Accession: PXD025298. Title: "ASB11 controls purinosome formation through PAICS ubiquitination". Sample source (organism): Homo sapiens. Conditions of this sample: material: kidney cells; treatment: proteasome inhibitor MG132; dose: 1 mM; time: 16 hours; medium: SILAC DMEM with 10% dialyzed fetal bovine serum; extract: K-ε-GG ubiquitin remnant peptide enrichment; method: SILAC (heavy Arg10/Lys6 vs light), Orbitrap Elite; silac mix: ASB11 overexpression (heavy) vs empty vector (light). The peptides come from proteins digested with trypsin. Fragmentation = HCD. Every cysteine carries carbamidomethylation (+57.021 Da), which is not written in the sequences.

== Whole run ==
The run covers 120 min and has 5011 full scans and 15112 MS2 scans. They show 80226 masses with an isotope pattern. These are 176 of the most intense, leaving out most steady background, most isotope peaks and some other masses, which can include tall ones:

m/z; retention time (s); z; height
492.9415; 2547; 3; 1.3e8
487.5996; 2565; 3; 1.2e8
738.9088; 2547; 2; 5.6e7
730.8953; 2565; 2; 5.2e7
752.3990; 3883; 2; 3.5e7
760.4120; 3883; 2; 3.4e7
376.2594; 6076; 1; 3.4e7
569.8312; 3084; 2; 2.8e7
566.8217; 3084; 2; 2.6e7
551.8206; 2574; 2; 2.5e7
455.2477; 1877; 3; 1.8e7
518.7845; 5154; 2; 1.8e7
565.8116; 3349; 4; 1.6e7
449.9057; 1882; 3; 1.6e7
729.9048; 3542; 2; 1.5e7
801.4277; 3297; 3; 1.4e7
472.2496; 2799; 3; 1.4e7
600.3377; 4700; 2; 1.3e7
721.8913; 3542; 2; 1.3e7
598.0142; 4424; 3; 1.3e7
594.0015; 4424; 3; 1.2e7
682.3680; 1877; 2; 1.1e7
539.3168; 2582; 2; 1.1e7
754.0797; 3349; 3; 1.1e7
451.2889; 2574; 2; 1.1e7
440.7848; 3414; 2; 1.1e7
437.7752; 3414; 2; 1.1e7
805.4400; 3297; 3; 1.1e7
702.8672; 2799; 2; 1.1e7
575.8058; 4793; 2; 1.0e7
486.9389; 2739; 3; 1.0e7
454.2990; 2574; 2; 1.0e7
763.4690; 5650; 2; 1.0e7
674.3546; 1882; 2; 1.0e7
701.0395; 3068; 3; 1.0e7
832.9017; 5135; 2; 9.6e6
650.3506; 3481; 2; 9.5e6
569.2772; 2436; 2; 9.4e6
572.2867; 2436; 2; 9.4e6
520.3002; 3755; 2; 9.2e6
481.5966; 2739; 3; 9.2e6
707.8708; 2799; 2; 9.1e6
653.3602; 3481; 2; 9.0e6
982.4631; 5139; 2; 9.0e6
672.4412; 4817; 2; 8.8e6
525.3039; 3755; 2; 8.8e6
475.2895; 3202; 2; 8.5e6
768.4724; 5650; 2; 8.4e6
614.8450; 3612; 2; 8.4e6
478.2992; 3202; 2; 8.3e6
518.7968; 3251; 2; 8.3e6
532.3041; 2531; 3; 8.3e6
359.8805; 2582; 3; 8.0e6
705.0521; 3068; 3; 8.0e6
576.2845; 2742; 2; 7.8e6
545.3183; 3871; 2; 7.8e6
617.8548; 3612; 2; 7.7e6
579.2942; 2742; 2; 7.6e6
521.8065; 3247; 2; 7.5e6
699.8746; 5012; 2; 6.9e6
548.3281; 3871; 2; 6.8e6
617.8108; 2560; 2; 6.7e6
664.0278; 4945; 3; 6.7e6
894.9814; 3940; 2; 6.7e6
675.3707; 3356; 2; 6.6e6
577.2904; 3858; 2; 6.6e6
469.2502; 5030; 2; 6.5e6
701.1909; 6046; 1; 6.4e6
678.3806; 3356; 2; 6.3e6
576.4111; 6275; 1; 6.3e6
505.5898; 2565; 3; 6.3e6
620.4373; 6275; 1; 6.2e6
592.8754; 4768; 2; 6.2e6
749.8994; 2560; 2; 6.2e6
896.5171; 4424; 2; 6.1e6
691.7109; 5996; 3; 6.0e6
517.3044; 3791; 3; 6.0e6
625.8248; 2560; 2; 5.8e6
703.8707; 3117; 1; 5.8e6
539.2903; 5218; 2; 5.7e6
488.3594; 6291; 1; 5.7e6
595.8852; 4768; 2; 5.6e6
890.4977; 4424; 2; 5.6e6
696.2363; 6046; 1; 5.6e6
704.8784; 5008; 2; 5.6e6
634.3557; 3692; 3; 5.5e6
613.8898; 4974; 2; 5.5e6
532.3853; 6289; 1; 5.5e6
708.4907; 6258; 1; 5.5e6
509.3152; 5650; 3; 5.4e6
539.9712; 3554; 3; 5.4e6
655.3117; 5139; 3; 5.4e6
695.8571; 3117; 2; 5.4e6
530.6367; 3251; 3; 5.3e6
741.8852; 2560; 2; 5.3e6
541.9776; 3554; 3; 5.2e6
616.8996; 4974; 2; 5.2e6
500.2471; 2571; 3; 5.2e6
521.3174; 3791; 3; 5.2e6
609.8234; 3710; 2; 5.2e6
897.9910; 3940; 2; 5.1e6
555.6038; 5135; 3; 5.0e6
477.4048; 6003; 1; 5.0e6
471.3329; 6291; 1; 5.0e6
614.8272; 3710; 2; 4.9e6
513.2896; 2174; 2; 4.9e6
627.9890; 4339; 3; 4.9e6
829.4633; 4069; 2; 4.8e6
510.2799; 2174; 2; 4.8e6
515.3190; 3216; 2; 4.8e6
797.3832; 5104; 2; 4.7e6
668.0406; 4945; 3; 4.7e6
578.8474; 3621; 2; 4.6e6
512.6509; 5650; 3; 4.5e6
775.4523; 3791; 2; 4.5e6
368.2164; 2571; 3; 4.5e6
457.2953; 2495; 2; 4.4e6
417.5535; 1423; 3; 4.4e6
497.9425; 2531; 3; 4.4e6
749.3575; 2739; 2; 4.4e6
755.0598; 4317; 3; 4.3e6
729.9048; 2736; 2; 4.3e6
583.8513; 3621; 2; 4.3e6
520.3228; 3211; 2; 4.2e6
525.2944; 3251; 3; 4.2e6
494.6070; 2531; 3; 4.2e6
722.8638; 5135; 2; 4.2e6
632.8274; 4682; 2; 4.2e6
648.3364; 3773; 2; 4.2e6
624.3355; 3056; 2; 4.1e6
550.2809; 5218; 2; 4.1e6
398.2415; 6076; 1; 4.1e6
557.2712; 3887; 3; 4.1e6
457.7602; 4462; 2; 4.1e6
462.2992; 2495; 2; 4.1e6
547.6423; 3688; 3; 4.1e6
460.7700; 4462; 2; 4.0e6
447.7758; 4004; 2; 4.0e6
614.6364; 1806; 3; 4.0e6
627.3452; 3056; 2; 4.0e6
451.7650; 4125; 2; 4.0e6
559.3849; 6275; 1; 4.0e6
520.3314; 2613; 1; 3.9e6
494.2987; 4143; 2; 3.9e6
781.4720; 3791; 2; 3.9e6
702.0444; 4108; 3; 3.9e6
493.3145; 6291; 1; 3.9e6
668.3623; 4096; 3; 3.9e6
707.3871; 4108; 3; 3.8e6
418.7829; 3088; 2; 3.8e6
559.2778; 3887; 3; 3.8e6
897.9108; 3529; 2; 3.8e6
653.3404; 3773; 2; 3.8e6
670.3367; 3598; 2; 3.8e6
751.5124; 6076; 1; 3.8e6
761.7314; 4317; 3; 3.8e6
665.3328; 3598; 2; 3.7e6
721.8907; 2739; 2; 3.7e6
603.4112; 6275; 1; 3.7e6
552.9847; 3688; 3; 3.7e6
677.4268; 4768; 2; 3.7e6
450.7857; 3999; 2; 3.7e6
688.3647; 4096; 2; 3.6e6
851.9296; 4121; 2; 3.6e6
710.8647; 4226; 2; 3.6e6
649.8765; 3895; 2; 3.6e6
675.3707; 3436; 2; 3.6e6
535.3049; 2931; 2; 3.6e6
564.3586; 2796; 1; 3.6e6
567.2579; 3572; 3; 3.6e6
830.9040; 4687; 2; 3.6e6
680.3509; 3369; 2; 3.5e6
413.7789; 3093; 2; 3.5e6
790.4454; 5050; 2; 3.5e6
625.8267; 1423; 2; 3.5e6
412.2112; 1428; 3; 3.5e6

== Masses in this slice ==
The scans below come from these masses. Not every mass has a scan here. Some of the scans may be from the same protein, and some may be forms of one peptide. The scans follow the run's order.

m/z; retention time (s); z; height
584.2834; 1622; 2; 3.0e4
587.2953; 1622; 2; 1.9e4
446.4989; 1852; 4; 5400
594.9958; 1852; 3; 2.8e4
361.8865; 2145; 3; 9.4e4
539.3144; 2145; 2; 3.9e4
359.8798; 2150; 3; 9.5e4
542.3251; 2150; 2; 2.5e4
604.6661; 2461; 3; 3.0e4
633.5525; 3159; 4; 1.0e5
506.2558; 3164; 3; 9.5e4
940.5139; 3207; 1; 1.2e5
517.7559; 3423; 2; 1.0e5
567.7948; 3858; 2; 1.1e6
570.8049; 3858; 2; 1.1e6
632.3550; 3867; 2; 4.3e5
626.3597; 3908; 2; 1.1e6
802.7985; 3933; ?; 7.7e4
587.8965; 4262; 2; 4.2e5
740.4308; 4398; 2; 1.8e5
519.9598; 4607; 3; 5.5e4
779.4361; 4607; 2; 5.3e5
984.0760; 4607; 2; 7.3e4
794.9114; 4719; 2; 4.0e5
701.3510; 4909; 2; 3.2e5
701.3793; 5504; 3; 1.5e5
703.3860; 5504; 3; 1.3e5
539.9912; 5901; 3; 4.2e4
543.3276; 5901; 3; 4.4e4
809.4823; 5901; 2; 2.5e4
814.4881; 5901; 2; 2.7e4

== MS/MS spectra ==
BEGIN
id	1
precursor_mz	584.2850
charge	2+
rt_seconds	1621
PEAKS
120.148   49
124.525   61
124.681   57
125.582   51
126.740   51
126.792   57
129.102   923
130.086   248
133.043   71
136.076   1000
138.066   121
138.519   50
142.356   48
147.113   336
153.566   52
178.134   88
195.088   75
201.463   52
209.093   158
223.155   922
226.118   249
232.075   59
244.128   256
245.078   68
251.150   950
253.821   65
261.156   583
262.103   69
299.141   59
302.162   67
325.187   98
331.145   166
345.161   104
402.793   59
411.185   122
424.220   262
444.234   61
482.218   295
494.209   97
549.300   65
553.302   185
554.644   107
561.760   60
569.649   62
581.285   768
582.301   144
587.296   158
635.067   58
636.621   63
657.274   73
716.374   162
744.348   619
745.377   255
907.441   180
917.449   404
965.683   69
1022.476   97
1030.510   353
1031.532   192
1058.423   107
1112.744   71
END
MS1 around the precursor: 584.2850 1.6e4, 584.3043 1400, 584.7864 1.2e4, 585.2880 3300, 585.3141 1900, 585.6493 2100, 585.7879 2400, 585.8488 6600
First choice: HLCAVYYNK (secure, 99%)
From: Phenylalanine--tRNA ligase beta subunit (FARSB, Q9NSD9)
Annotation: 129.10 y1-H2O, 130.09 y1-NH3, 133.04 immonium C(cam), 136.08 immonium Y, 147.11 y1, 223.16 a2, 232.08 internal CA, 244.13 y2-NH3, 251.15 b2, 261.16 y2, 331.15 internal CAV, 345.16 internal LCA, 411.19 b3, 424.22 y3, 444.23 internal LCAV, 482.22 b4, 494.21 internal CAVY, 581.29 b5, 587.30 y4, 744.35 b6, 1030.51 y8

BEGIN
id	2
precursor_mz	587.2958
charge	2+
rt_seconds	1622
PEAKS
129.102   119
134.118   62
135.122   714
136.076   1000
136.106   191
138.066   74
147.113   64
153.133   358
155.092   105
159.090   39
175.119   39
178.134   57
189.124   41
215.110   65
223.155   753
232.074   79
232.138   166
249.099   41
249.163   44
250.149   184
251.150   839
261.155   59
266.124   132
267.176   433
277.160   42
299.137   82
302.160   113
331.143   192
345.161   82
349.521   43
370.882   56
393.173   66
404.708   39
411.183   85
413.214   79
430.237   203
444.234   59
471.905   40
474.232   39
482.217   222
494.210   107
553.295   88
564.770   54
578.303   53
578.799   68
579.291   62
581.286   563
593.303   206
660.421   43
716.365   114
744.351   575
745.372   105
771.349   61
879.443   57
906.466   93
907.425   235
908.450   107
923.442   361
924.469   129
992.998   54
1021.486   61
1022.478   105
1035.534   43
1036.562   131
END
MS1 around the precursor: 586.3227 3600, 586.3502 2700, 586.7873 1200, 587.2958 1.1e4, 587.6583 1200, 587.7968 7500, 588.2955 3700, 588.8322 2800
Relative to scan 1, this peptide measures about 6.02 Da heavier. Recurring here: scan 1's b2, b3, b4, b5 and b6. Moved by the same mass: scan 1's y1 to 153.13, y2 to 267.18, y3 to 430.24.
First choice: HLCAVYYNK[Label:13C(6)] (secure, 99%)
From: Phenylalanine--tRNA ligase beta subunit (FARSB, Q9NSD9)
Annotation: 135.12 y1-H2O, 136.08 immonium Y, 136.11 y1-NH3, 153.13 y1, 223.16 a2, 232.07 internal CA, 249.16 y2-H2O, 250.15 y2-NH3, 251.15 b2, 267.18 y2, 331.14 internal CAV, 345.16 internal LCA, 393.17 b3-H2O, 411.18 b3, 413.21 y3-NH3, 430.24 y3, 444.23 internal LCAV, 482.22 b4, 494.21 internal CAVY, 553.30 a5, 581.29 b5, 593.30 y4, 716.37 a6, 744.35 b6, 907.43 b7, 923.44 y7

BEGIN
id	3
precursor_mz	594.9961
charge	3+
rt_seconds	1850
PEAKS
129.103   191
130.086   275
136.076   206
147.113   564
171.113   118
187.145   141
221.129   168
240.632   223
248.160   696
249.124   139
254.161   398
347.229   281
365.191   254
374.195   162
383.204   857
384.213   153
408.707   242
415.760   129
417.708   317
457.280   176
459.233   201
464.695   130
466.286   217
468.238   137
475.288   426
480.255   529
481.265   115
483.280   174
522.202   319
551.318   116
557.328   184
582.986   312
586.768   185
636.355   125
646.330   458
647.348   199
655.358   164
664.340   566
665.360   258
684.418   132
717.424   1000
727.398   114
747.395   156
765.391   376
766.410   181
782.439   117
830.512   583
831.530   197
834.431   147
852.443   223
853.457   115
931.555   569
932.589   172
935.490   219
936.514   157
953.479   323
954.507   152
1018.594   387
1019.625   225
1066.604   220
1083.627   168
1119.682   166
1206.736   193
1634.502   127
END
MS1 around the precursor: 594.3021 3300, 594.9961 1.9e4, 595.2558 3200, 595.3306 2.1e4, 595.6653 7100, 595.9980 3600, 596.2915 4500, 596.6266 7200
First choice: RPEPPSTSTLK[GG]QVTK (secure, 99%)
From: E3 ubiquitin-protein ligase RAD18 (RAD18, Q9NS91)
Annotation: 129.10 y1-H2O, 130.09 y1-NH3, 147.11 y1, 240.63 b4²⁺, 248.16 y2, 254.16 b2, 347.23 y3, 365.19 b3-H2O, 374.20 b7-H2O²⁺, 383.20 b3, 384.21 b3 13C, 415.76 y6²⁺, 417.71 b8-H2O²⁺, 457.28 y4-H2O, 466.29 y7²⁺, 468.24 b9-H2O²⁺, 475.29 y4, 480.26 b4, 481.27 b4 13C, 551.32 y9-H2O²⁺, 636.36 a6, 646.33 b6-H2O, 664.34 b6, 717.42 y5, 765.39 b7, 830.51 y6, 831.53 y6 13C, 931.56 y7, 953.48 b9, 1018.59 y8

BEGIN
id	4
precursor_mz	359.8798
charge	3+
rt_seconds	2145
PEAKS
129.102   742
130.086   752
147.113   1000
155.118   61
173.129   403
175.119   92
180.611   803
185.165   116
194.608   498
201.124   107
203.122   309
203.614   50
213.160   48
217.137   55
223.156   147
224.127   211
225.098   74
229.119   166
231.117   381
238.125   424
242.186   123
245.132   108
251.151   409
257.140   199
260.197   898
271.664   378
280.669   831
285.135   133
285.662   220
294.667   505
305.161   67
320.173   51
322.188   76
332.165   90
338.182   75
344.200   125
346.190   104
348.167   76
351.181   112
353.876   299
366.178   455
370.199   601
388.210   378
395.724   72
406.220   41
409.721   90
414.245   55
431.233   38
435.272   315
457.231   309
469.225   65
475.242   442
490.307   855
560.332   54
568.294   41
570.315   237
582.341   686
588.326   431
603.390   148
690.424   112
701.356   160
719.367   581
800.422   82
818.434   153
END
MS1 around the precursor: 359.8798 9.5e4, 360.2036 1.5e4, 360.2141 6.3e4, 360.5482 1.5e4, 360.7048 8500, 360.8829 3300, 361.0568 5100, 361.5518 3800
First choice: HLHSIMVLK (secure, 99%)
From: Importin-5 (IPO5, O00410)
Annotation: 129.10 y1-H2O, 130.09 y1-NH3, 147.11 y1, 173.13 internal SI-CO, 185.17 internal VL-CO, 194.61 b3²⁺, 201.12 internal SI, 203.12 internal MV-CO, 213.16 internal VL, 217.14 internal IM-CO, 223.16 a2, 225.10 internal HS, 229.12 b4-H2O²⁺, 231.12 internal MV, 238.13 b4²⁺, 242.19 y2-H2O, 245.13 internal IM, 251.15 b2, 260.20 y2, 285.66 b5-H2O²⁺, 294.67 b5²⁺, 320.17 internal LHS-H2O, 332.17 internal SIM, 338.18 internal LHS, 344.20 internal IMV, 351.18 b6-H2O²⁺, 353.88 prec-H2O³⁺, 370.20 b3-H2O, 388.21 b3, 409.72 b7²⁺, 414.25 y7²⁺, 431.23 internal SIMV, 457.23 b4-H2O, 469.23 internal HSIM, 475.24 b4, 490.31 y4, 560.33 a5, 570.32 b5-H2O, 588.33 b5, 603.39 y5, 690.42 y6, 701.36 b6-H2O, 719.37 b6, 800.42 b7-H2O, 818.43 b7

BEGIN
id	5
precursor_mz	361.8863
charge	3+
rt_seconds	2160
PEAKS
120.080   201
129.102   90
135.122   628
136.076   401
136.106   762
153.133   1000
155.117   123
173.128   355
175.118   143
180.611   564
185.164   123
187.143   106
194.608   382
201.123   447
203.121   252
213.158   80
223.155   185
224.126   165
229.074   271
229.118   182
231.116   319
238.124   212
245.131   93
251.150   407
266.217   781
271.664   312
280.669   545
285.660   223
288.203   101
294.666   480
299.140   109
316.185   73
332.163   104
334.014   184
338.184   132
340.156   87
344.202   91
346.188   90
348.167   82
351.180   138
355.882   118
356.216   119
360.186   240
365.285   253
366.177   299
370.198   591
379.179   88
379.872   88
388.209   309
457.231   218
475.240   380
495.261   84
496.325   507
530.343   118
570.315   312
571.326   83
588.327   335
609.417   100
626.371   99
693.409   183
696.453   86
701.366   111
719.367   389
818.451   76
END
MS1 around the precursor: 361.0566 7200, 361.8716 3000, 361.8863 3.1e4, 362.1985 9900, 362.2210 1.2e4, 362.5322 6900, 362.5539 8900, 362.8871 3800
Against scan 4, this peptide measures about 6.02 Da heavier. The peaks in common include that scan's b2, b3, b3²⁺, b4, b4²⁺, b5, b5²⁺ and b6. Shifted by that mass: scan 4's y1 to 153.13, y2 to 266.22, y4 to 496.33.
First choice: HLHSIMVLK[Label:13C(6)] (secure, 99%)
From: Importin-5 (IPO5, O00410)
Annotation: 135.12 y1-H2O, 136.11 y1-NH3, 153.13 y1, 173.13 internal SI-CO, 185.16 internal VL-CO, 194.61 b3²⁺, 201.12 internal SI, 203.12 internal MV-CO, 213.16 internal VL, 223.16 a2, 229.12 b4-H2O²⁺, 231.12 internal MV, 238.12 b4²⁺, 245.13 internal IM, 251.15 b2, 266.22 y2, 285.66 b5-H2O²⁺, 294.67 b5²⁺, 332.16 internal SIM, 338.18 internal LHS, 344.20 internal IMV, 351.18 b6-H2O²⁺, 355.88 prec-H2O³⁺, 356.22 prec-H2O³⁺ 13C, 360.19 b6²⁺, 365.29 y3, 370.20 b3-H2O, 388.21 b3, 457.23 b4-H2O, 475.24 b4, 496.33 y4, 570.32 b5-H2O, 571.33 b5-H2O 13C, 588.33 b5, 719.37 b6

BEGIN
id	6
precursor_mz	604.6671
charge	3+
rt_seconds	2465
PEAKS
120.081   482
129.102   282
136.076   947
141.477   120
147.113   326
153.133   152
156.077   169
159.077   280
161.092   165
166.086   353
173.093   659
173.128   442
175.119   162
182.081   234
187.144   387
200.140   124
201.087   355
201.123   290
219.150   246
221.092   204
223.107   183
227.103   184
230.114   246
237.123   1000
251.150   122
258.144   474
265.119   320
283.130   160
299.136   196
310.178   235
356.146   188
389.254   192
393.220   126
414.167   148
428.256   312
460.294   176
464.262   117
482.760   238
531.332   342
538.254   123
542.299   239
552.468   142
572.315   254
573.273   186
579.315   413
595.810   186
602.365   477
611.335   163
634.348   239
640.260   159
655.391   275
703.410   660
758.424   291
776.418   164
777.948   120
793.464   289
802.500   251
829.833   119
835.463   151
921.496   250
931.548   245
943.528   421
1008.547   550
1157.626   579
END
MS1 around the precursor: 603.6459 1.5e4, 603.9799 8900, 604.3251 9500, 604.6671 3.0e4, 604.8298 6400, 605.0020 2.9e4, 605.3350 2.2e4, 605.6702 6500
First choice: TGVIGVQPEEVTAAAK[GG]K (secure, 99%)
From: Deubiquitinating protein VCPIP1 (VCPIP1, Q96JH7)
Annotation: 129.10 y1-H2O, 147.11 y1, 159.08 b2, 258.14 b3, 356.15 internal PEE, 389.25 y2, 393.22 y7-NH3²⁺, 428.26 b5, 460.29 y3, 531.33 y4, 579.32 y10²⁺, 602.37 y5, 634.35 y11-H2O²⁺, 655.39 b7, 703.41 y6, 777.95 y14²⁺, 802.50 y7, 931.55 y8, 1157.63 y10

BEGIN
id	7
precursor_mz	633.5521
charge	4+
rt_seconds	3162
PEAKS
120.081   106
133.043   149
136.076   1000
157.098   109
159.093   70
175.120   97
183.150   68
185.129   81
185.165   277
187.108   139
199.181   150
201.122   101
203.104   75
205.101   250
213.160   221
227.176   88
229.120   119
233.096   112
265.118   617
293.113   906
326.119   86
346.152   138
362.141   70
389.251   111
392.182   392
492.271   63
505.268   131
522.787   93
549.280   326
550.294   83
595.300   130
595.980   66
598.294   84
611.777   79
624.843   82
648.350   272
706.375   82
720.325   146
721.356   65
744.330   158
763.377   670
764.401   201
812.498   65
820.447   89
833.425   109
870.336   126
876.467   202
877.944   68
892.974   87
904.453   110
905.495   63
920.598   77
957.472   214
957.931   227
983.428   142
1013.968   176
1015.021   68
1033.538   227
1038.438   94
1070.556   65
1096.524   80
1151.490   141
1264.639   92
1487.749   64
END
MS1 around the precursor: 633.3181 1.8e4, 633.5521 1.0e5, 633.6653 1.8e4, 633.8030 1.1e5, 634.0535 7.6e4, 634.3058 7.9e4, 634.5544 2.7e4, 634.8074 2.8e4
First choice: YEVLLCVQDHDDPAIDVCK[GG]K (favoured, 70%); YEVLLCVQDHDDPAIDVCKK[GG] (outside chance, 20%)
Positional isomers that this scan does not fully resolve.
From: Ceramide glucosyltransferase (UGCG, Q16739)
Annotation for the leading candidate: 133.04 immonium C(cam), 136.08 immonium Y, 185.13 internal AI, 185.17 internal VL-CO, 199.18 internal LL-CO, 201.12 internal EV-CO, 213.16 internal VL, 227.18 internal LL, 229.12 internal EV, 265.12 a2, 293.11 b2, 389.25 y2, 392.18 b3, 505.27 b4, 549.28 y3, 648.35 y4, 744.33 b12²⁺, 763.38 y5, 876.47 y6, 1013.97 y16²⁺

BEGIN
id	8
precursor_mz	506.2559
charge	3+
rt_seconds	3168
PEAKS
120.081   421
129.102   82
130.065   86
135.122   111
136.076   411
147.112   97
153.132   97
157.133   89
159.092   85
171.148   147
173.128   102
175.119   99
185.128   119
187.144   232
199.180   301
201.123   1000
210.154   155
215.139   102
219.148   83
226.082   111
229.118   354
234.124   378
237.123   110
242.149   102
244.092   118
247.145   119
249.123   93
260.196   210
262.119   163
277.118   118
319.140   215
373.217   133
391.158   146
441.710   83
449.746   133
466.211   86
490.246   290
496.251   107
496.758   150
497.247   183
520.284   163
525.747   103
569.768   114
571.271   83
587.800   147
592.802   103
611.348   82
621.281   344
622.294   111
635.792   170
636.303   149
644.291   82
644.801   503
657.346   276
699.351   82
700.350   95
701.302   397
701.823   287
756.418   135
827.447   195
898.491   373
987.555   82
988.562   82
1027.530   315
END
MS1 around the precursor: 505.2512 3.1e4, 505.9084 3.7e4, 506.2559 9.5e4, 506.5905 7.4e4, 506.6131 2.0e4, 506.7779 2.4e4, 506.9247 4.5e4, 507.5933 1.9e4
First choice: VENFEAAVHFYGK[Label:13C(6)] (secure, 99%)
From: Small glutamine-rich tetratricopeptide repeat-containing protein alpha (SGTA, O43765)
Annotation: 120.08 immonium F, 135.12 y1-H2O, 136.08 immonium Y, 153.13 y1, 201.12 a2, 210.15 y2, 226.08 internal EN-H2O, 229.12 b2, 234.12 internal NF-CO, 242.15 internal AAV, 244.09 internal EN, 249.12 internal FE-CO, 262.12 internal NF, 277.12 internal FE, 373.22 y3, 391.16 internal ENF, 449.75 y8²⁺, 520.28 y4, 587.80 y10²⁺, 636.30 y11-NH3²⁺, 657.35 y5, 756.42 y6, 827.45 y7, 898.49 y8, 1027.53 y9

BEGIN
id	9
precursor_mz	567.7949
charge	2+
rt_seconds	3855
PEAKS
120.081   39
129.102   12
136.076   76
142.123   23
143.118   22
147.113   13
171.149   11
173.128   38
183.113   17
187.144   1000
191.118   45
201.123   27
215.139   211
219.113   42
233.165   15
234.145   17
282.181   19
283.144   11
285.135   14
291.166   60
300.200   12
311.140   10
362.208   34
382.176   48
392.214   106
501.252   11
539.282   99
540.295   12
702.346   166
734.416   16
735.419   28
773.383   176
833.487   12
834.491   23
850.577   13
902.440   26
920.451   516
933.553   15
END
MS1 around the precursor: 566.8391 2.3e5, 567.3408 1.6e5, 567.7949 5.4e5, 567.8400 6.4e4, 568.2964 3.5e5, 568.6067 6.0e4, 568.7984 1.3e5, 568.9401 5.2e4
First choice: TIFAYFTGSK (secure, 99%)
From: Thioredoxin domain-containing protein 17 (TXNDC17, Q9BRA2)
Annotation: 120.08 immonium F, 129.10 y1-H2O, 136.08 immonium Y, 147.11 y1, 187.14 a2, 191.12 internal FA-CO, 215.14 b2, 219.11 internal FA, 234.15 y2, 283.14 internal YF-CO, 291.17 y3, 311.14 internal YF, 362.21 b3, 382.18 internal FAY, 392.21 y4, 539.28 y5, 540.30 y5 13C, 702.35 y6, 773.38 y7, 902.44 y8-H2O, 920.45 y8

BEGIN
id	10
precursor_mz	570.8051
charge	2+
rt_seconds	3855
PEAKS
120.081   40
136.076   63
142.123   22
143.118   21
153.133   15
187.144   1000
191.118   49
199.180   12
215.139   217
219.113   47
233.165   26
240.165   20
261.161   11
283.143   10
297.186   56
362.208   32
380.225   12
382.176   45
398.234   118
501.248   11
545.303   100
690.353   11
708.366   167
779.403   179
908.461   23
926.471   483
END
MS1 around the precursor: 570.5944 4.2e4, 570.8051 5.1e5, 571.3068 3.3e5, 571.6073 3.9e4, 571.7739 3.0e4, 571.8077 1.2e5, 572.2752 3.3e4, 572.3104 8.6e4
Relative to scan 9, the neutral mass is about 6.02 Da heavier. Shared peaks include that scan's b2 and b3. Shifted by that mass: scan 9's y1 to 153.13, y2 to 240.17, y3 to 297.19, y4 to 398.23, y5 to 545.30.
First choice: TIFAYFTGSK[Label:13C(6)] (secure, 99%)
From: Thioredoxin domain-containing protein 17 (TXNDC17, Q9BRA2)
Annotation: 120.08 immonium F, 136.08 immonium Y, 153.13 y1, 187.14 a2, 191.12 internal FA-CO, 215.14 b2, 219.11 internal FA, 233.17 internal IF-CO, 240.17 y2, 261.16 internal IF, 297.19 y3, 362.21 b3, 380.23 y4-H2O, 382.18 internal FAY, 398.23 y4, 545.30 y5, 690.35 y6-H2O, 708.37 y6, 779.40 y7, 908.46 y8-H2O, 926.47 y8

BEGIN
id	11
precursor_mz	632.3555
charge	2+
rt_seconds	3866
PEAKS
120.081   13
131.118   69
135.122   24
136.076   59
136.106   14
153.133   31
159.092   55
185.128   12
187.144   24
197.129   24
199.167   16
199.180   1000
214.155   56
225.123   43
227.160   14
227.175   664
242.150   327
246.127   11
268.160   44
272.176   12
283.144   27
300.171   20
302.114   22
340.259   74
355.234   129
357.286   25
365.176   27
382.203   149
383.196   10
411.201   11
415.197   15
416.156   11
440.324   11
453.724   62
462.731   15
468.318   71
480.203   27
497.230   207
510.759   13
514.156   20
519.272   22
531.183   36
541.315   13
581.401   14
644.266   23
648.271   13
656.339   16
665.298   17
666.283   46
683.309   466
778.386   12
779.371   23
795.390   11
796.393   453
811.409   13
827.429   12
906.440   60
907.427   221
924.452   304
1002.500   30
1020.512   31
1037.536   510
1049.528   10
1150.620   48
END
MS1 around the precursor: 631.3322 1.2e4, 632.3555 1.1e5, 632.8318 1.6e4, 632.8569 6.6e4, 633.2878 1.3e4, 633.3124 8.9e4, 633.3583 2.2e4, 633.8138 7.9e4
First choice: LIIQIWDNDK[Label:13C(6)] (secure, 99%)
From: Myoferlin (MYOF, Q9NZM1)
Annotation: 135.12 y1-H2O, 136.11 y1-NH3, 153.13 y1, 159.09 immonium W, 199.18 a2, 214.16 internal IQ-CO, 227.18 b2, 242.15 internal IQ, 268.16 y2, 272.18 internal IW-CO, 300.17 internal IW, 302.11 internal WD, 340.26 b3, 355.23 internal IIQ, 365.18 y3-NH3, 382.20 y3, 415.20 internal IWD, 416.16 internal WDN, 440.32 a4, 453.72 y7-H2O²⁺, 462.73 y7²⁺, 468.32 b4, 480.20 y4-NH3, 497.23 y4, 510.76 y8-NH3²⁺, 519.27 y8²⁺, 531.18 internal WDND, 541.32 internal IQIW, 581.40 b5, 665.30 y5-H2O, 666.28 y5-NH3, 683.31 y5, 778.39 y6-H2O, 779.37 y6-NH3, 796.39 y6, 906.44 y7-H2O, 907.43 y7-NH3, 924.45 y7, 1020.51 y8-NH3, 1037.54 y8, 1150.62 y9

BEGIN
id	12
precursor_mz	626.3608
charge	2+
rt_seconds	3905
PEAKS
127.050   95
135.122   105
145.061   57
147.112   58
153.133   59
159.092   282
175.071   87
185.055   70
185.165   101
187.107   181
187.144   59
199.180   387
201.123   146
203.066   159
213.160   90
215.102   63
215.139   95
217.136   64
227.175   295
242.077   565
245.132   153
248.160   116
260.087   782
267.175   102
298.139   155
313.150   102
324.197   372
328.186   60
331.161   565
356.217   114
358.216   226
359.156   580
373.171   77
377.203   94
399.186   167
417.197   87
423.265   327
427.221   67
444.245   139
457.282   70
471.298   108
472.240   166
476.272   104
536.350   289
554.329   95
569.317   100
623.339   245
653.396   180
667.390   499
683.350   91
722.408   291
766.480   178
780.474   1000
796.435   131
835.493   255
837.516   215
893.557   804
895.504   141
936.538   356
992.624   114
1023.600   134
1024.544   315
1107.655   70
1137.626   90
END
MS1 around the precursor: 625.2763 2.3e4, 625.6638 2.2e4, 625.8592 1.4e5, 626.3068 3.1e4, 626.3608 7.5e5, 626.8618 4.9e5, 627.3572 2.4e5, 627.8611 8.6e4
First choice: GSDVIIMLVGNK[Label:13C(6)] (probable, 90%)
From: Ras-related protein Rab-6A (RAB6A, P20340) (or a close relative)
Annotation: 127.05 b2-H2O, 135.12 y1-H2O, 145.06 b2, 153.13 y1, 175.07 internal SD-CO, 185.06 internal SD-H2O, 185.17 internal VI-CO, 187.11 internal DV-CO, 199.18 internal II-CO, 203.07 internal SD, 213.16 internal VI, 215.10 internal DV, 217.14 internal IM-CO, 227.18 internal II, 242.08 b3-H2O, 245.13 internal IM, 260.09 b3, 267.18 y2, 324.20 y3, 328.19 internal DVI, 331.16 a4, 358.22 internal IIM, 359.16 b4, 423.27 y4, 444.25 a5, 457.28 internal VIIM, 471.30 internal IIML, 472.24 b5, 536.35 y5, 554.33 y10²⁺, 667.39 y6, 780.47 y7, 893.56 y8, 992.62 y9, 1107.66 y10

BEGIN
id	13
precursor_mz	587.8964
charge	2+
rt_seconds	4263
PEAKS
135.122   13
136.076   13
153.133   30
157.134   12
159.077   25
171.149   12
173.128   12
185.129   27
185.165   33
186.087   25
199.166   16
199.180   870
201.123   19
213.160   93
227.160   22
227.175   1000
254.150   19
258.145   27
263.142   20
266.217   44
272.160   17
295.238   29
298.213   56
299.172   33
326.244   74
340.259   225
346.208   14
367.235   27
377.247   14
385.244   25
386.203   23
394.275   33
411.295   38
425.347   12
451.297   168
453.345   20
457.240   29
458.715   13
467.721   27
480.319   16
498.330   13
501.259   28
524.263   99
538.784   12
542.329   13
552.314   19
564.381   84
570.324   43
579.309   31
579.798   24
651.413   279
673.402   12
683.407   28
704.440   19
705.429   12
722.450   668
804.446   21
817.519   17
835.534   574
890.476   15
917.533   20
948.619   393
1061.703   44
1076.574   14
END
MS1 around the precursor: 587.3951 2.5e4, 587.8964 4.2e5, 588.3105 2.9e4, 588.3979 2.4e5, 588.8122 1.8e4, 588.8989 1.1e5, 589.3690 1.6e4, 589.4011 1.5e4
First choice: LLIIASIGQLK[Label:13C(6)] (secure, 99%)
From: Tubulin-specific chaperone E (TBCE, Q15813)
Annotation: 135.12 y1-H2O, 153.13 y1, 157.13 internal IA-CO, 159.08 internal AS, 173.13 internal SI-CO, 185.13 internal IA, 186.09 internal GQ, 199.18 a2, 201.12 internal SI, 227.18 b2, 254.15 internal IAS-H2O, 258.15 internal SIG, 266.22 y2, 272.16 internal IAS, 298.21 internal IIA, 299.17 internal IGQ, 340.26 b3, 377.25 y3-NH3, 385.24 internal IIAS, 386.20 internal SIGQ, 394.28 y3, 411.30 internal LIIA, 425.35 a4, 451.30 y4, 453.35 b4, 564.38 y5, 651.41 y6, 704.44 y7-H2O, 705.43 y7-NH3, 722.45 y7, 817.52 y8-H2O, 835.53 y8, 948.62 y9, 1061.70 y10

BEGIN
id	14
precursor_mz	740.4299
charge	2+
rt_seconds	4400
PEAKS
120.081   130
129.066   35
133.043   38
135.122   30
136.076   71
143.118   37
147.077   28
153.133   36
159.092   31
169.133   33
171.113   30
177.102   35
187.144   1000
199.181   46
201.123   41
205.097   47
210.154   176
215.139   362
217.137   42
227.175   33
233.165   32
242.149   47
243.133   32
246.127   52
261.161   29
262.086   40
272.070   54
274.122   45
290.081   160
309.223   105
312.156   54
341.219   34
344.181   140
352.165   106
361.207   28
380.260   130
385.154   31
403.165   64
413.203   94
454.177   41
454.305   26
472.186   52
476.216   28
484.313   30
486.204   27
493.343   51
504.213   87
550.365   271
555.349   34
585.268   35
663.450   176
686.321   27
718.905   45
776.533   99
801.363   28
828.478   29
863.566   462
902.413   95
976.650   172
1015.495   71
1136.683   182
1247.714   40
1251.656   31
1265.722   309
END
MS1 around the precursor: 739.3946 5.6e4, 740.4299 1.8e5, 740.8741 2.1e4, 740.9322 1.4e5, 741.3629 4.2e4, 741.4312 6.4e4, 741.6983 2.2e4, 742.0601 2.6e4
First choice: TIECISLIGLAVGK[Label:13C(6)] (secure, 99%)
From: Importin-5 (IPO5, O00410)
Annotation: 133.04 immonium C(cam), 135.12 y1-H2O, 143.12 internal IG-CO, 153.13 y1, 171.11 internal IG, 187.14 a2, 199.18 internal LI-CO, 201.12 internal IS, 210.15 y2, 215.14 b2, 227.18 internal LI, 242.15 internal GLA, 243.13 internal IE, 246.13 internal CI-CO, 262.09 internal EC-CO, 272.07 internal EC-H2O, 274.12 internal CI, 290.08 internal EC, 309.22 y3, 341.22 internal GLAV, 344.18 b3, 380.26 y4, 385.15 internal IEC-H2O, 403.17 internal IEC, 476.22 a4, 486.20 b4-H2O, 493.34 y5, 504.21 b4, 550.37 y6, 663.45 y7, 686.32 b6-H2O, 776.53 y8, 863.57 y9, 976.65 y10, 1136.68 y11, 1247.71 y12-H2O, 1265.72 y12

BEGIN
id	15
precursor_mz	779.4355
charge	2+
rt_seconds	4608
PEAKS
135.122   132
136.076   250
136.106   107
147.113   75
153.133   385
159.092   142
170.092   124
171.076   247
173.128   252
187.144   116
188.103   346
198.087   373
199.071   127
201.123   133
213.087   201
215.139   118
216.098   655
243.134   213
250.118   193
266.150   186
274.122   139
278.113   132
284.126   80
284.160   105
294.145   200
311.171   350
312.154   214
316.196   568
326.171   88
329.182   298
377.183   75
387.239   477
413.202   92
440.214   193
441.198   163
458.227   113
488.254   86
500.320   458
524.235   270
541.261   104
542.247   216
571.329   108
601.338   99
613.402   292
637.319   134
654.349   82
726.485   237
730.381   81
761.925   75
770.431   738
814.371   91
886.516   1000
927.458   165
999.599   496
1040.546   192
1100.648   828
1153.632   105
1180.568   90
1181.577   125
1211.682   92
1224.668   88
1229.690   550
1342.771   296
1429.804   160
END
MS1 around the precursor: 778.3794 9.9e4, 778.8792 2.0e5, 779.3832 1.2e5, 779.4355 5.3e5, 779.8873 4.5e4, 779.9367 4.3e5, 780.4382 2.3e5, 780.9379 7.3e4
First choice: QSLETICLLLAYK[Label:13C(6)] (secure, 99%)
From: Serine/threonine-protein phosphatase PP1-alpha catalytic subunit (PPP1CA, P62136) (or a close relative)
Annotation: 135.12 y1-H2O, 136.08 immonium Y, 136.11 y1-NH3, 153.13 y1, 173.13 internal SL-CO, 187.14 internal TI-CO, 188.10 a2, 198.09 b2-H2O, 199.07 b2-NH3, 201.12 internal SL, 215.14 internal TI, 216.10 b2, 243.13 internal LE, 274.12 internal IC, 311.17 b3-H2O, 312.15 b3-NH3, 316.20 y2, 329.18 b3, 440.21 b4-H2O, 441.20 b4-NH3, 458.23 b4, 488.25 internal TICL, 500.32 y4, 541.26 b5-H2O, 542.25 b5-NH3, 613.40 y5, 654.35 b6-H2O, 726.49 y6, 770.43 prec-H2O²⁺, 814.37 b7-H2O, 886.52 y7, 927.46 b8-H2O, 999.60 y8, 1040.55 b9-H2O, 1100.65 y9, 1153.63 b10-H2O, 1211.68 y10-H2O, 1224.67 b11-H2O, 1229.69 y10, 1342.77 y11, 1429.80 y12

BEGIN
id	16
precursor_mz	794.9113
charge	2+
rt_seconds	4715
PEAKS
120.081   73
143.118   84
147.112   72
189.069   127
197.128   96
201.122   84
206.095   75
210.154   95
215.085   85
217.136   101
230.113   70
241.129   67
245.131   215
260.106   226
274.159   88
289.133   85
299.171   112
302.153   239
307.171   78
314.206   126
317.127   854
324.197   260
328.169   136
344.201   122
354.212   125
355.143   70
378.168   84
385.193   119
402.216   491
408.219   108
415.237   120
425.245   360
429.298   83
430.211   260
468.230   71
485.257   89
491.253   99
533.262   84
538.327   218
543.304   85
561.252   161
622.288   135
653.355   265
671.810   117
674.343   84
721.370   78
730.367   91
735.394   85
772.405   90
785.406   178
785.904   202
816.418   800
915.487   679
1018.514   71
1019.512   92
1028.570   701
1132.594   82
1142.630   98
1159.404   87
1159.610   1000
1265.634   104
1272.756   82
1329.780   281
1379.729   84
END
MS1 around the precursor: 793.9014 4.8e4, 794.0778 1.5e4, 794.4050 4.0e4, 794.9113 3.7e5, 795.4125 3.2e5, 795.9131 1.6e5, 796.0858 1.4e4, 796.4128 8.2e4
First choice: GAMGIMLVYDITNGK[Label:13C(6)] (secure, 99%)
From: Ras-related protein Rab-10 (RAB10, P61026)
Annotation: 189.07 internal MG, 210.15 y2, 217.14 internal IM-CO, 245.13 internal IM, 260.11 b3, 289.13 a4, 302.15 internal MGI, 307.17 y3-NH3, 317.13 b4, 324.20 y3, 344.20 internal MLV, 378.17 internal VYD, 402.22 a5, 408.22 y4-NH3, 415.24 internal GIML, 425.25 y4, 430.21 b5, 491.25 internal LVYD, 533.26 a6, 538.33 y5, 561.25 b6, 653.36 y6, 785.90 prec-H2O²⁺, 816.42 y7, 915.49 y8, 1028.57 y9, 1159.61 y10, 1265.63 b12

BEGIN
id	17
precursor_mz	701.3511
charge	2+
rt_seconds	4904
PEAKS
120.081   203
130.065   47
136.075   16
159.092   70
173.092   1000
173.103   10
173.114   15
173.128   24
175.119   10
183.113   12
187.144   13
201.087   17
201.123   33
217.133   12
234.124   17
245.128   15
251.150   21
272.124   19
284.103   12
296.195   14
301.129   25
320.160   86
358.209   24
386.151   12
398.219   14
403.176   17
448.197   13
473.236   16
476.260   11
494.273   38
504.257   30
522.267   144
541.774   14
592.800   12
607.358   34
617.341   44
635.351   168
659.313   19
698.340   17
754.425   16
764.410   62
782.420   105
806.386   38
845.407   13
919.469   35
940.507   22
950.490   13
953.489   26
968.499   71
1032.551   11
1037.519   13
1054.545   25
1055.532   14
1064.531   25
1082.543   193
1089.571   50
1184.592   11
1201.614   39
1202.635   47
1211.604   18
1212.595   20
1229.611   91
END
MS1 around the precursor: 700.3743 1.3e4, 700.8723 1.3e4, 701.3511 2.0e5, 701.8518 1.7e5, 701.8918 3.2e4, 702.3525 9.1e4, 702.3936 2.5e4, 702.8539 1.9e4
First choice: EAALHIFWNFPG (secure, 99%)
From: Importin-5 (IPO5, O00410)
Annotation: 120.08 immonium F, 159.09 immonium W, 173.09 y2, 201.09 b2, 217.13 internal FP-CO, 245.13 internal FP, 251.15 internal LH, 272.12 b3, 301.13 internal WN, 320.16 y3, 398.22 internal HIF, 448.20 internal FWN, 494.27 a5, 504.26 b5-H2O, 522.27 b5, 541.77 b9²⁺, 592.80 y10-NH3²⁺, 607.36 a6, 617.34 b6-H2O, 635.35 b6, 754.43 a7, 764.41 b7-H2O, 782.42 b7, 940.51 a8, 950.49 b8-H2O, 968.50 b8, 1054.55 a9, 1055.53 a9 13C, 1064.53 b9-H2O, 1082.54 b9, 1184.59 y10-NH3, 1201.61 y10, 1202.64 y10 13C, 1211.60 b10-H2O, 1212.60 b10-H2O 13C, 1229.61 b10

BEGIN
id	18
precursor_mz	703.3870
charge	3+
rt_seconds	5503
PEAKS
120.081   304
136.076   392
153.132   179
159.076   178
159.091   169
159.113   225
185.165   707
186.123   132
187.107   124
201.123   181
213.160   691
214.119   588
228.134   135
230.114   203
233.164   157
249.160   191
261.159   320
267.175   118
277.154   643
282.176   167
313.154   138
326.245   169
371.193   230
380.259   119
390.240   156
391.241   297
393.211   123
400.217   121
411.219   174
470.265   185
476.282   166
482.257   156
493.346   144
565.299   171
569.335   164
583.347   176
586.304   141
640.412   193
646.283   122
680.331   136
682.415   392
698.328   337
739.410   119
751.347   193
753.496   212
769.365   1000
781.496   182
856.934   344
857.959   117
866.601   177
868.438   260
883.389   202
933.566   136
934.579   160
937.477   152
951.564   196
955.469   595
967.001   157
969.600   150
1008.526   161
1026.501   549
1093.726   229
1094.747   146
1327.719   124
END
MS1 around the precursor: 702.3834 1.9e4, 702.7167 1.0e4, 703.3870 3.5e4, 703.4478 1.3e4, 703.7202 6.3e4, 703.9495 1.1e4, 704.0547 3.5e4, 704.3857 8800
First choice: LVLEQVVTSIASVADTAEEK[Label:13C(6)] (secure, 99%)
From: Importin-5 (IPO5, O00410)
Annotation: 153.13 y1, 159.08 internal AS, 159.11 internal SV-CO, 185.17 a2, 187.11 internal SV, 201.12 internal VT, 213.16 b2, 228.13 internal QV, 282.18 y2, 326.25 b3, 371.19 internal LEQ, 393.21 y3-H2O, 411.22 y3, 470.27 internal VLEQ, 482.26 y4, 565.30 y5-H2O, 583.35 b5, 680.33 y6-H2O, 682.42 b6, 698.33 y6, 769.37 y7, 868.44 y8, 951.56 b9-H2O, 955.47 y9, 1026.50 y10

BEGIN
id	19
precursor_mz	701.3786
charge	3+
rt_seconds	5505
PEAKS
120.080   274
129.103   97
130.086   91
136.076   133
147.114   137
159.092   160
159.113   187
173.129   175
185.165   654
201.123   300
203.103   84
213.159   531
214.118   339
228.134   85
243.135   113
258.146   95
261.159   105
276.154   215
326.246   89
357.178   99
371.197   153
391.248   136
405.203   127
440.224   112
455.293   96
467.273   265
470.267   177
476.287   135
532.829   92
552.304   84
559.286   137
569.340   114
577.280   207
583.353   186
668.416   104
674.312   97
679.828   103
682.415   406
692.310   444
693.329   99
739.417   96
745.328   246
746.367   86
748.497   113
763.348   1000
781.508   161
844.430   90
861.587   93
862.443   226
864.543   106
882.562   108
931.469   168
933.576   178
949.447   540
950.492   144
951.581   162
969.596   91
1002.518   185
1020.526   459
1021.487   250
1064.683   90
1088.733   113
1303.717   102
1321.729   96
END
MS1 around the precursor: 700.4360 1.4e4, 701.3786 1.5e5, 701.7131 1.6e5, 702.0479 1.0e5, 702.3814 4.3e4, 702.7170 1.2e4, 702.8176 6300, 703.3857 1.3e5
Relative to scan 18, the neutral mass is about 6.03 Da lighter. Shared peaks include scan 18's b2, b3, b5 and b6. Shifted by that mass: that scan's y2 to 276.15, y3 to 405.20, y6 to 692.31, y7 to 763.35, y9 to 949.45.
First choice: LVLEQVVTSIASVADTAEEK (secure, 99%)
From: Importin-5 (IPO5, O00410)
Annotation: 129.10 y1-H2O, 130.09 y1-NH3, 147.11 y1, 173.13 internal VT-CO, 185.17 a2, 201.12 internal VT, 203.10 y3²⁺, 213.16 b2, 228.13 internal QV, 243.14 internal LE, 258.15 y2-H2O, 276.15 y2, 326.25 b3, 357.18 internal EQV, 371.20 internal LEQ, 405.20 y3, 455.29 b4, 470.27 internal VLEQ, 559.29 y5-H2O, 577.28 y5, 583.35 b5, 674.31 y6-H2O, 682.42 b6, 692.31 y6, 745.33 y7-H2O, 763.35 y7, 781.51 b7, 844.43 y8-H2O, 862.44 y8, 864.54 b8-H2O, 882.56 b8, 931.47 y9-H2O, 949.45 y9, 951.58 b9-H2O, 969.60 b9, 1002.52 y10-H2O, 1020.53 y10, 1064.68 b10-H2O, 1321.73 b13-H2O

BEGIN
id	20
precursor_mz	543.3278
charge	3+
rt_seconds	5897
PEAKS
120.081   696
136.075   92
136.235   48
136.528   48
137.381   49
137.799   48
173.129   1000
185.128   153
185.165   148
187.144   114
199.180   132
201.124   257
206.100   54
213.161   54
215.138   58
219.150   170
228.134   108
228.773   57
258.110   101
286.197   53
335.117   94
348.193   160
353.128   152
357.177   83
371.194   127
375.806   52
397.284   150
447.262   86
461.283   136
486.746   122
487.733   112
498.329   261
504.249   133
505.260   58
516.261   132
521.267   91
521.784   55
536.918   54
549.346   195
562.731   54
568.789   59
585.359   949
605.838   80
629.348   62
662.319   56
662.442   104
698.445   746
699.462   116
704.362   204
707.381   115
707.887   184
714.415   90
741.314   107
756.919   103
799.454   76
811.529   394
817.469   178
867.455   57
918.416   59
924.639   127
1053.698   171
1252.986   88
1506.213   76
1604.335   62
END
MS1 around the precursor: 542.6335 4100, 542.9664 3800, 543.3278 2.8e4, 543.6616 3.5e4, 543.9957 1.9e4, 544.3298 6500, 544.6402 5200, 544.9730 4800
First choice: SLFVQELLLSTLVR[Label:13C(6)15N(4)] (secure, 99%)
From: E3 ubiquitin-protein ligase KCMF1 (KCMF1, Q9P0J7)
Annotation: 120.08 immonium F, 173.13 a2, 185.13 y1, 185.17 internal LV-CO, 187.14 internal TL-CO, 201.12 b2, 213.16 internal LV, 215.14 internal TL, 228.13 internal VQ, 258.11 internal QE, 348.19 b3, 357.18 internal VQE, 371.19 internal QEL, 397.28 y3, 447.26 b4, 498.33 y4, 504.25 internal FVQE, 505.26 internal FVQE 13C, 585.36 y5, 698.45 y6, 704.36 b6, 811.53 y7

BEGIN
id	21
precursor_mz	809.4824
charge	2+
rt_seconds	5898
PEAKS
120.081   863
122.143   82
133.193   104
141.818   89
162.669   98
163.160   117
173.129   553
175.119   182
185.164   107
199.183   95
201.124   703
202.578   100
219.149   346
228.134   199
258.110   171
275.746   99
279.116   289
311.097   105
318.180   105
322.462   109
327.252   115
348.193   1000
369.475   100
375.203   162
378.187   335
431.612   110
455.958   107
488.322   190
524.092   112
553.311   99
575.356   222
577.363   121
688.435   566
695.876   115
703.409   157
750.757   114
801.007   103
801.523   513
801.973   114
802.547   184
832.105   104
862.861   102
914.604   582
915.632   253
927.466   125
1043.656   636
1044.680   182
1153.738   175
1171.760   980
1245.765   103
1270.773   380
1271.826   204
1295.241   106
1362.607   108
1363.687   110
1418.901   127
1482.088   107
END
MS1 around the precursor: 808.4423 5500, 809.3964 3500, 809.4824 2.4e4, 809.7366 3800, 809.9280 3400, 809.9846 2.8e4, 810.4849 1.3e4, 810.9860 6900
Compared with scan 20, the neutral mass is about 10.01 Da lighter. Shared peaks include scan 20's b2 and b3. Shifted by that mass: that scan's y1 to 175.12, y4 to 488.32, y5 to 575.36, y6 to 688.44, y7 to 801.52.
First choice: SLFVQELLLSTLVR (secure, 99%)
From: E3 ubiquitin-protein ligase KCMF1 (KCMF1, Q9P0J7)
Annotation: 120.08 immonium F, 173.13 a2, 175.12 y1, 201.12 b2, 228.13 internal VQ, 258.11 internal QE, 348.19 b3, 375.20 internal FVQ, 488.32 y4, 575.36 y5, 688.44 y6, 801.52 y7, 914.60 y8, 1043.66 y9, 1270.77 y11

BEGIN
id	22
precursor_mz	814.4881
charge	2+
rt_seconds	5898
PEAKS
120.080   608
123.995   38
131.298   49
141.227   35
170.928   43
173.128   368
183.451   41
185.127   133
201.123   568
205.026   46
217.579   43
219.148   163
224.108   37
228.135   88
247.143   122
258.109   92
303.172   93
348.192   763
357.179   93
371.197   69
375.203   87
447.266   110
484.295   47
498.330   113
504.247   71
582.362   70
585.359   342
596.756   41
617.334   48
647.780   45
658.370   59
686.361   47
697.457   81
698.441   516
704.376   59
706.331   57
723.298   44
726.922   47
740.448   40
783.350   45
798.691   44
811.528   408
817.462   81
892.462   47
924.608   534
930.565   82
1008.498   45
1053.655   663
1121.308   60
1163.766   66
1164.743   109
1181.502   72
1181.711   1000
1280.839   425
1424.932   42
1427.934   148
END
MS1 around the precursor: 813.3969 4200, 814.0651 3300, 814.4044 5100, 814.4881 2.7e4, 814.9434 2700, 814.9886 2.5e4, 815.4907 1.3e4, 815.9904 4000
The same neutral mass as scan 20, in a different charge state and at about the same time. Recurring here: that scan's b2, b3, b4, y1, y4, y5, y6 and y7.
First choice: SLFVQELLLSTLVR[Label:13C(6)15N(4)] (secure, 99%)
From: E3 ubiquitin-protein ligase KCMF1 (KCMF1, Q9P0J7)
Annotation: 120.08 immonium F, 173.13 a2, 185.13 y1, 201.12 b2, 219.15 internal FV-CO, 228.14 internal VQ, 247.14 internal FV, 258.11 internal QE, 348.19 b3, 357.18 internal VQE, 371.20 internal QEL, 375.20 internal FVQ, 447.27 b4, 498.33 y4, 504.25 internal FVQE, 582.36 y10-H2O²⁺, 585.36 y5, 686.36 b6-H2O, 698.44 y6, 811.53 y7, 924.61 y8, 1053.66 y9, 1181.71 y10

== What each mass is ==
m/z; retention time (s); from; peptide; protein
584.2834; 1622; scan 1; HLCAVYYNK; FARSB
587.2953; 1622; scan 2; HLCAVYYNK[Label:13C(6)]; FARSB
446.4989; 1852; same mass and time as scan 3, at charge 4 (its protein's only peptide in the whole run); RPEPPSTSTLK[GG]QVTK; RAD18 (rests on one peptide)
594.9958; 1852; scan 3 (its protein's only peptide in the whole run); RPEPPSTSTLK[GG]QVTK; RAD18 (rests on one peptide)
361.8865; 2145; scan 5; HLHSIMVLK[Label:13C(6)]; IPO5
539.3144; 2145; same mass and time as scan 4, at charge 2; HLHSIMVLK; IPO5
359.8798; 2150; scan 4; HLHSIMVLK; IPO5
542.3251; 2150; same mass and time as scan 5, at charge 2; HLHSIMVLK[Label:13C(6)]; IPO5
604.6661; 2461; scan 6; TGVIGVQPEEVTAAAK[GG]K; VCPIP1
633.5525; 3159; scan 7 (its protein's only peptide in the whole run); YEVLLCVQDHDDPAIDVCK[GG]K (site uncertain); UGCG (rests on one peptide)
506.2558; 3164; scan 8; VENFEAAVHFYGK[Label:13C(6)]; SGTA
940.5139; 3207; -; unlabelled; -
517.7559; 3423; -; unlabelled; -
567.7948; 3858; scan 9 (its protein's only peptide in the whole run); TIFAYFTGSK; TXNDC17 (rests on one peptide)
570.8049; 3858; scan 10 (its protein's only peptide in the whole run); TIFAYFTGSK[Label:13C(6)]; TXNDC17 (rests on one peptide)
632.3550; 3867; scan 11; LIIQIWDNDK[Label:13C(6)]; MYOF
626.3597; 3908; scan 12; GSDVIIMLVGNK[Label:13C(6)]; RAB6A (or a close relative)
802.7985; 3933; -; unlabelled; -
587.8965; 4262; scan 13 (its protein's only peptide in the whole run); LLIIASIGQLK[Label:13C(6)]; TBCE (rests on one peptide)
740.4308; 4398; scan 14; TIECISLIGLAVGK[Label:13C(6)]; IPO5
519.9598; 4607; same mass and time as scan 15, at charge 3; QSLETICLLLAYK[Label:13C(6)]; PPP1CA (or a close relative)
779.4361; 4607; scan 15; QSLETICLLLAYK[Label:13C(6)]; PPP1CA (or a close relative)
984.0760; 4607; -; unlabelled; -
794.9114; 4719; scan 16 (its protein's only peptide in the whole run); GAMGIMLVYDITNGK[Label:13C(6)]; RAB10 (rests on one peptide)
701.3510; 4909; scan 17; EAALHIFWNFPG; IPO5
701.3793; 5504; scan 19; LVLEQVVTSIASVADTAEEK; IPO5
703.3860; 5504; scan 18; LVLEQVVTSIASVADTAEEK[Label:13C(6)]; IPO5
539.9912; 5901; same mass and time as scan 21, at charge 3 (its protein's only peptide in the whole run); SLFVQELLLSTLVR; KCMF1 (rests on one peptide)
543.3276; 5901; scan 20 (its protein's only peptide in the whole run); SLFVQELLLSTLVR[Label:13C(6)15N(4)]; KCMF1 (rests on one peptide)
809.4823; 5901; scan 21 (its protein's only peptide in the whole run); SLFVQELLLSTLVR; KCMF1 (rests on one peptide)
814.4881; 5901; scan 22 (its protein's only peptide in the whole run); SLFVQELLLSTLVR[Label:13C(6)15N(4)]; KCMF1 (rests on one peptide)

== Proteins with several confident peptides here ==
- Scans 4, 5, 14, 17, 18 and 19: 4 peptides of Importin-5 (IPO5, O00410). These scans cover residues 149-160, 488-496, 507-526 and 557-570 of its 1097 residues.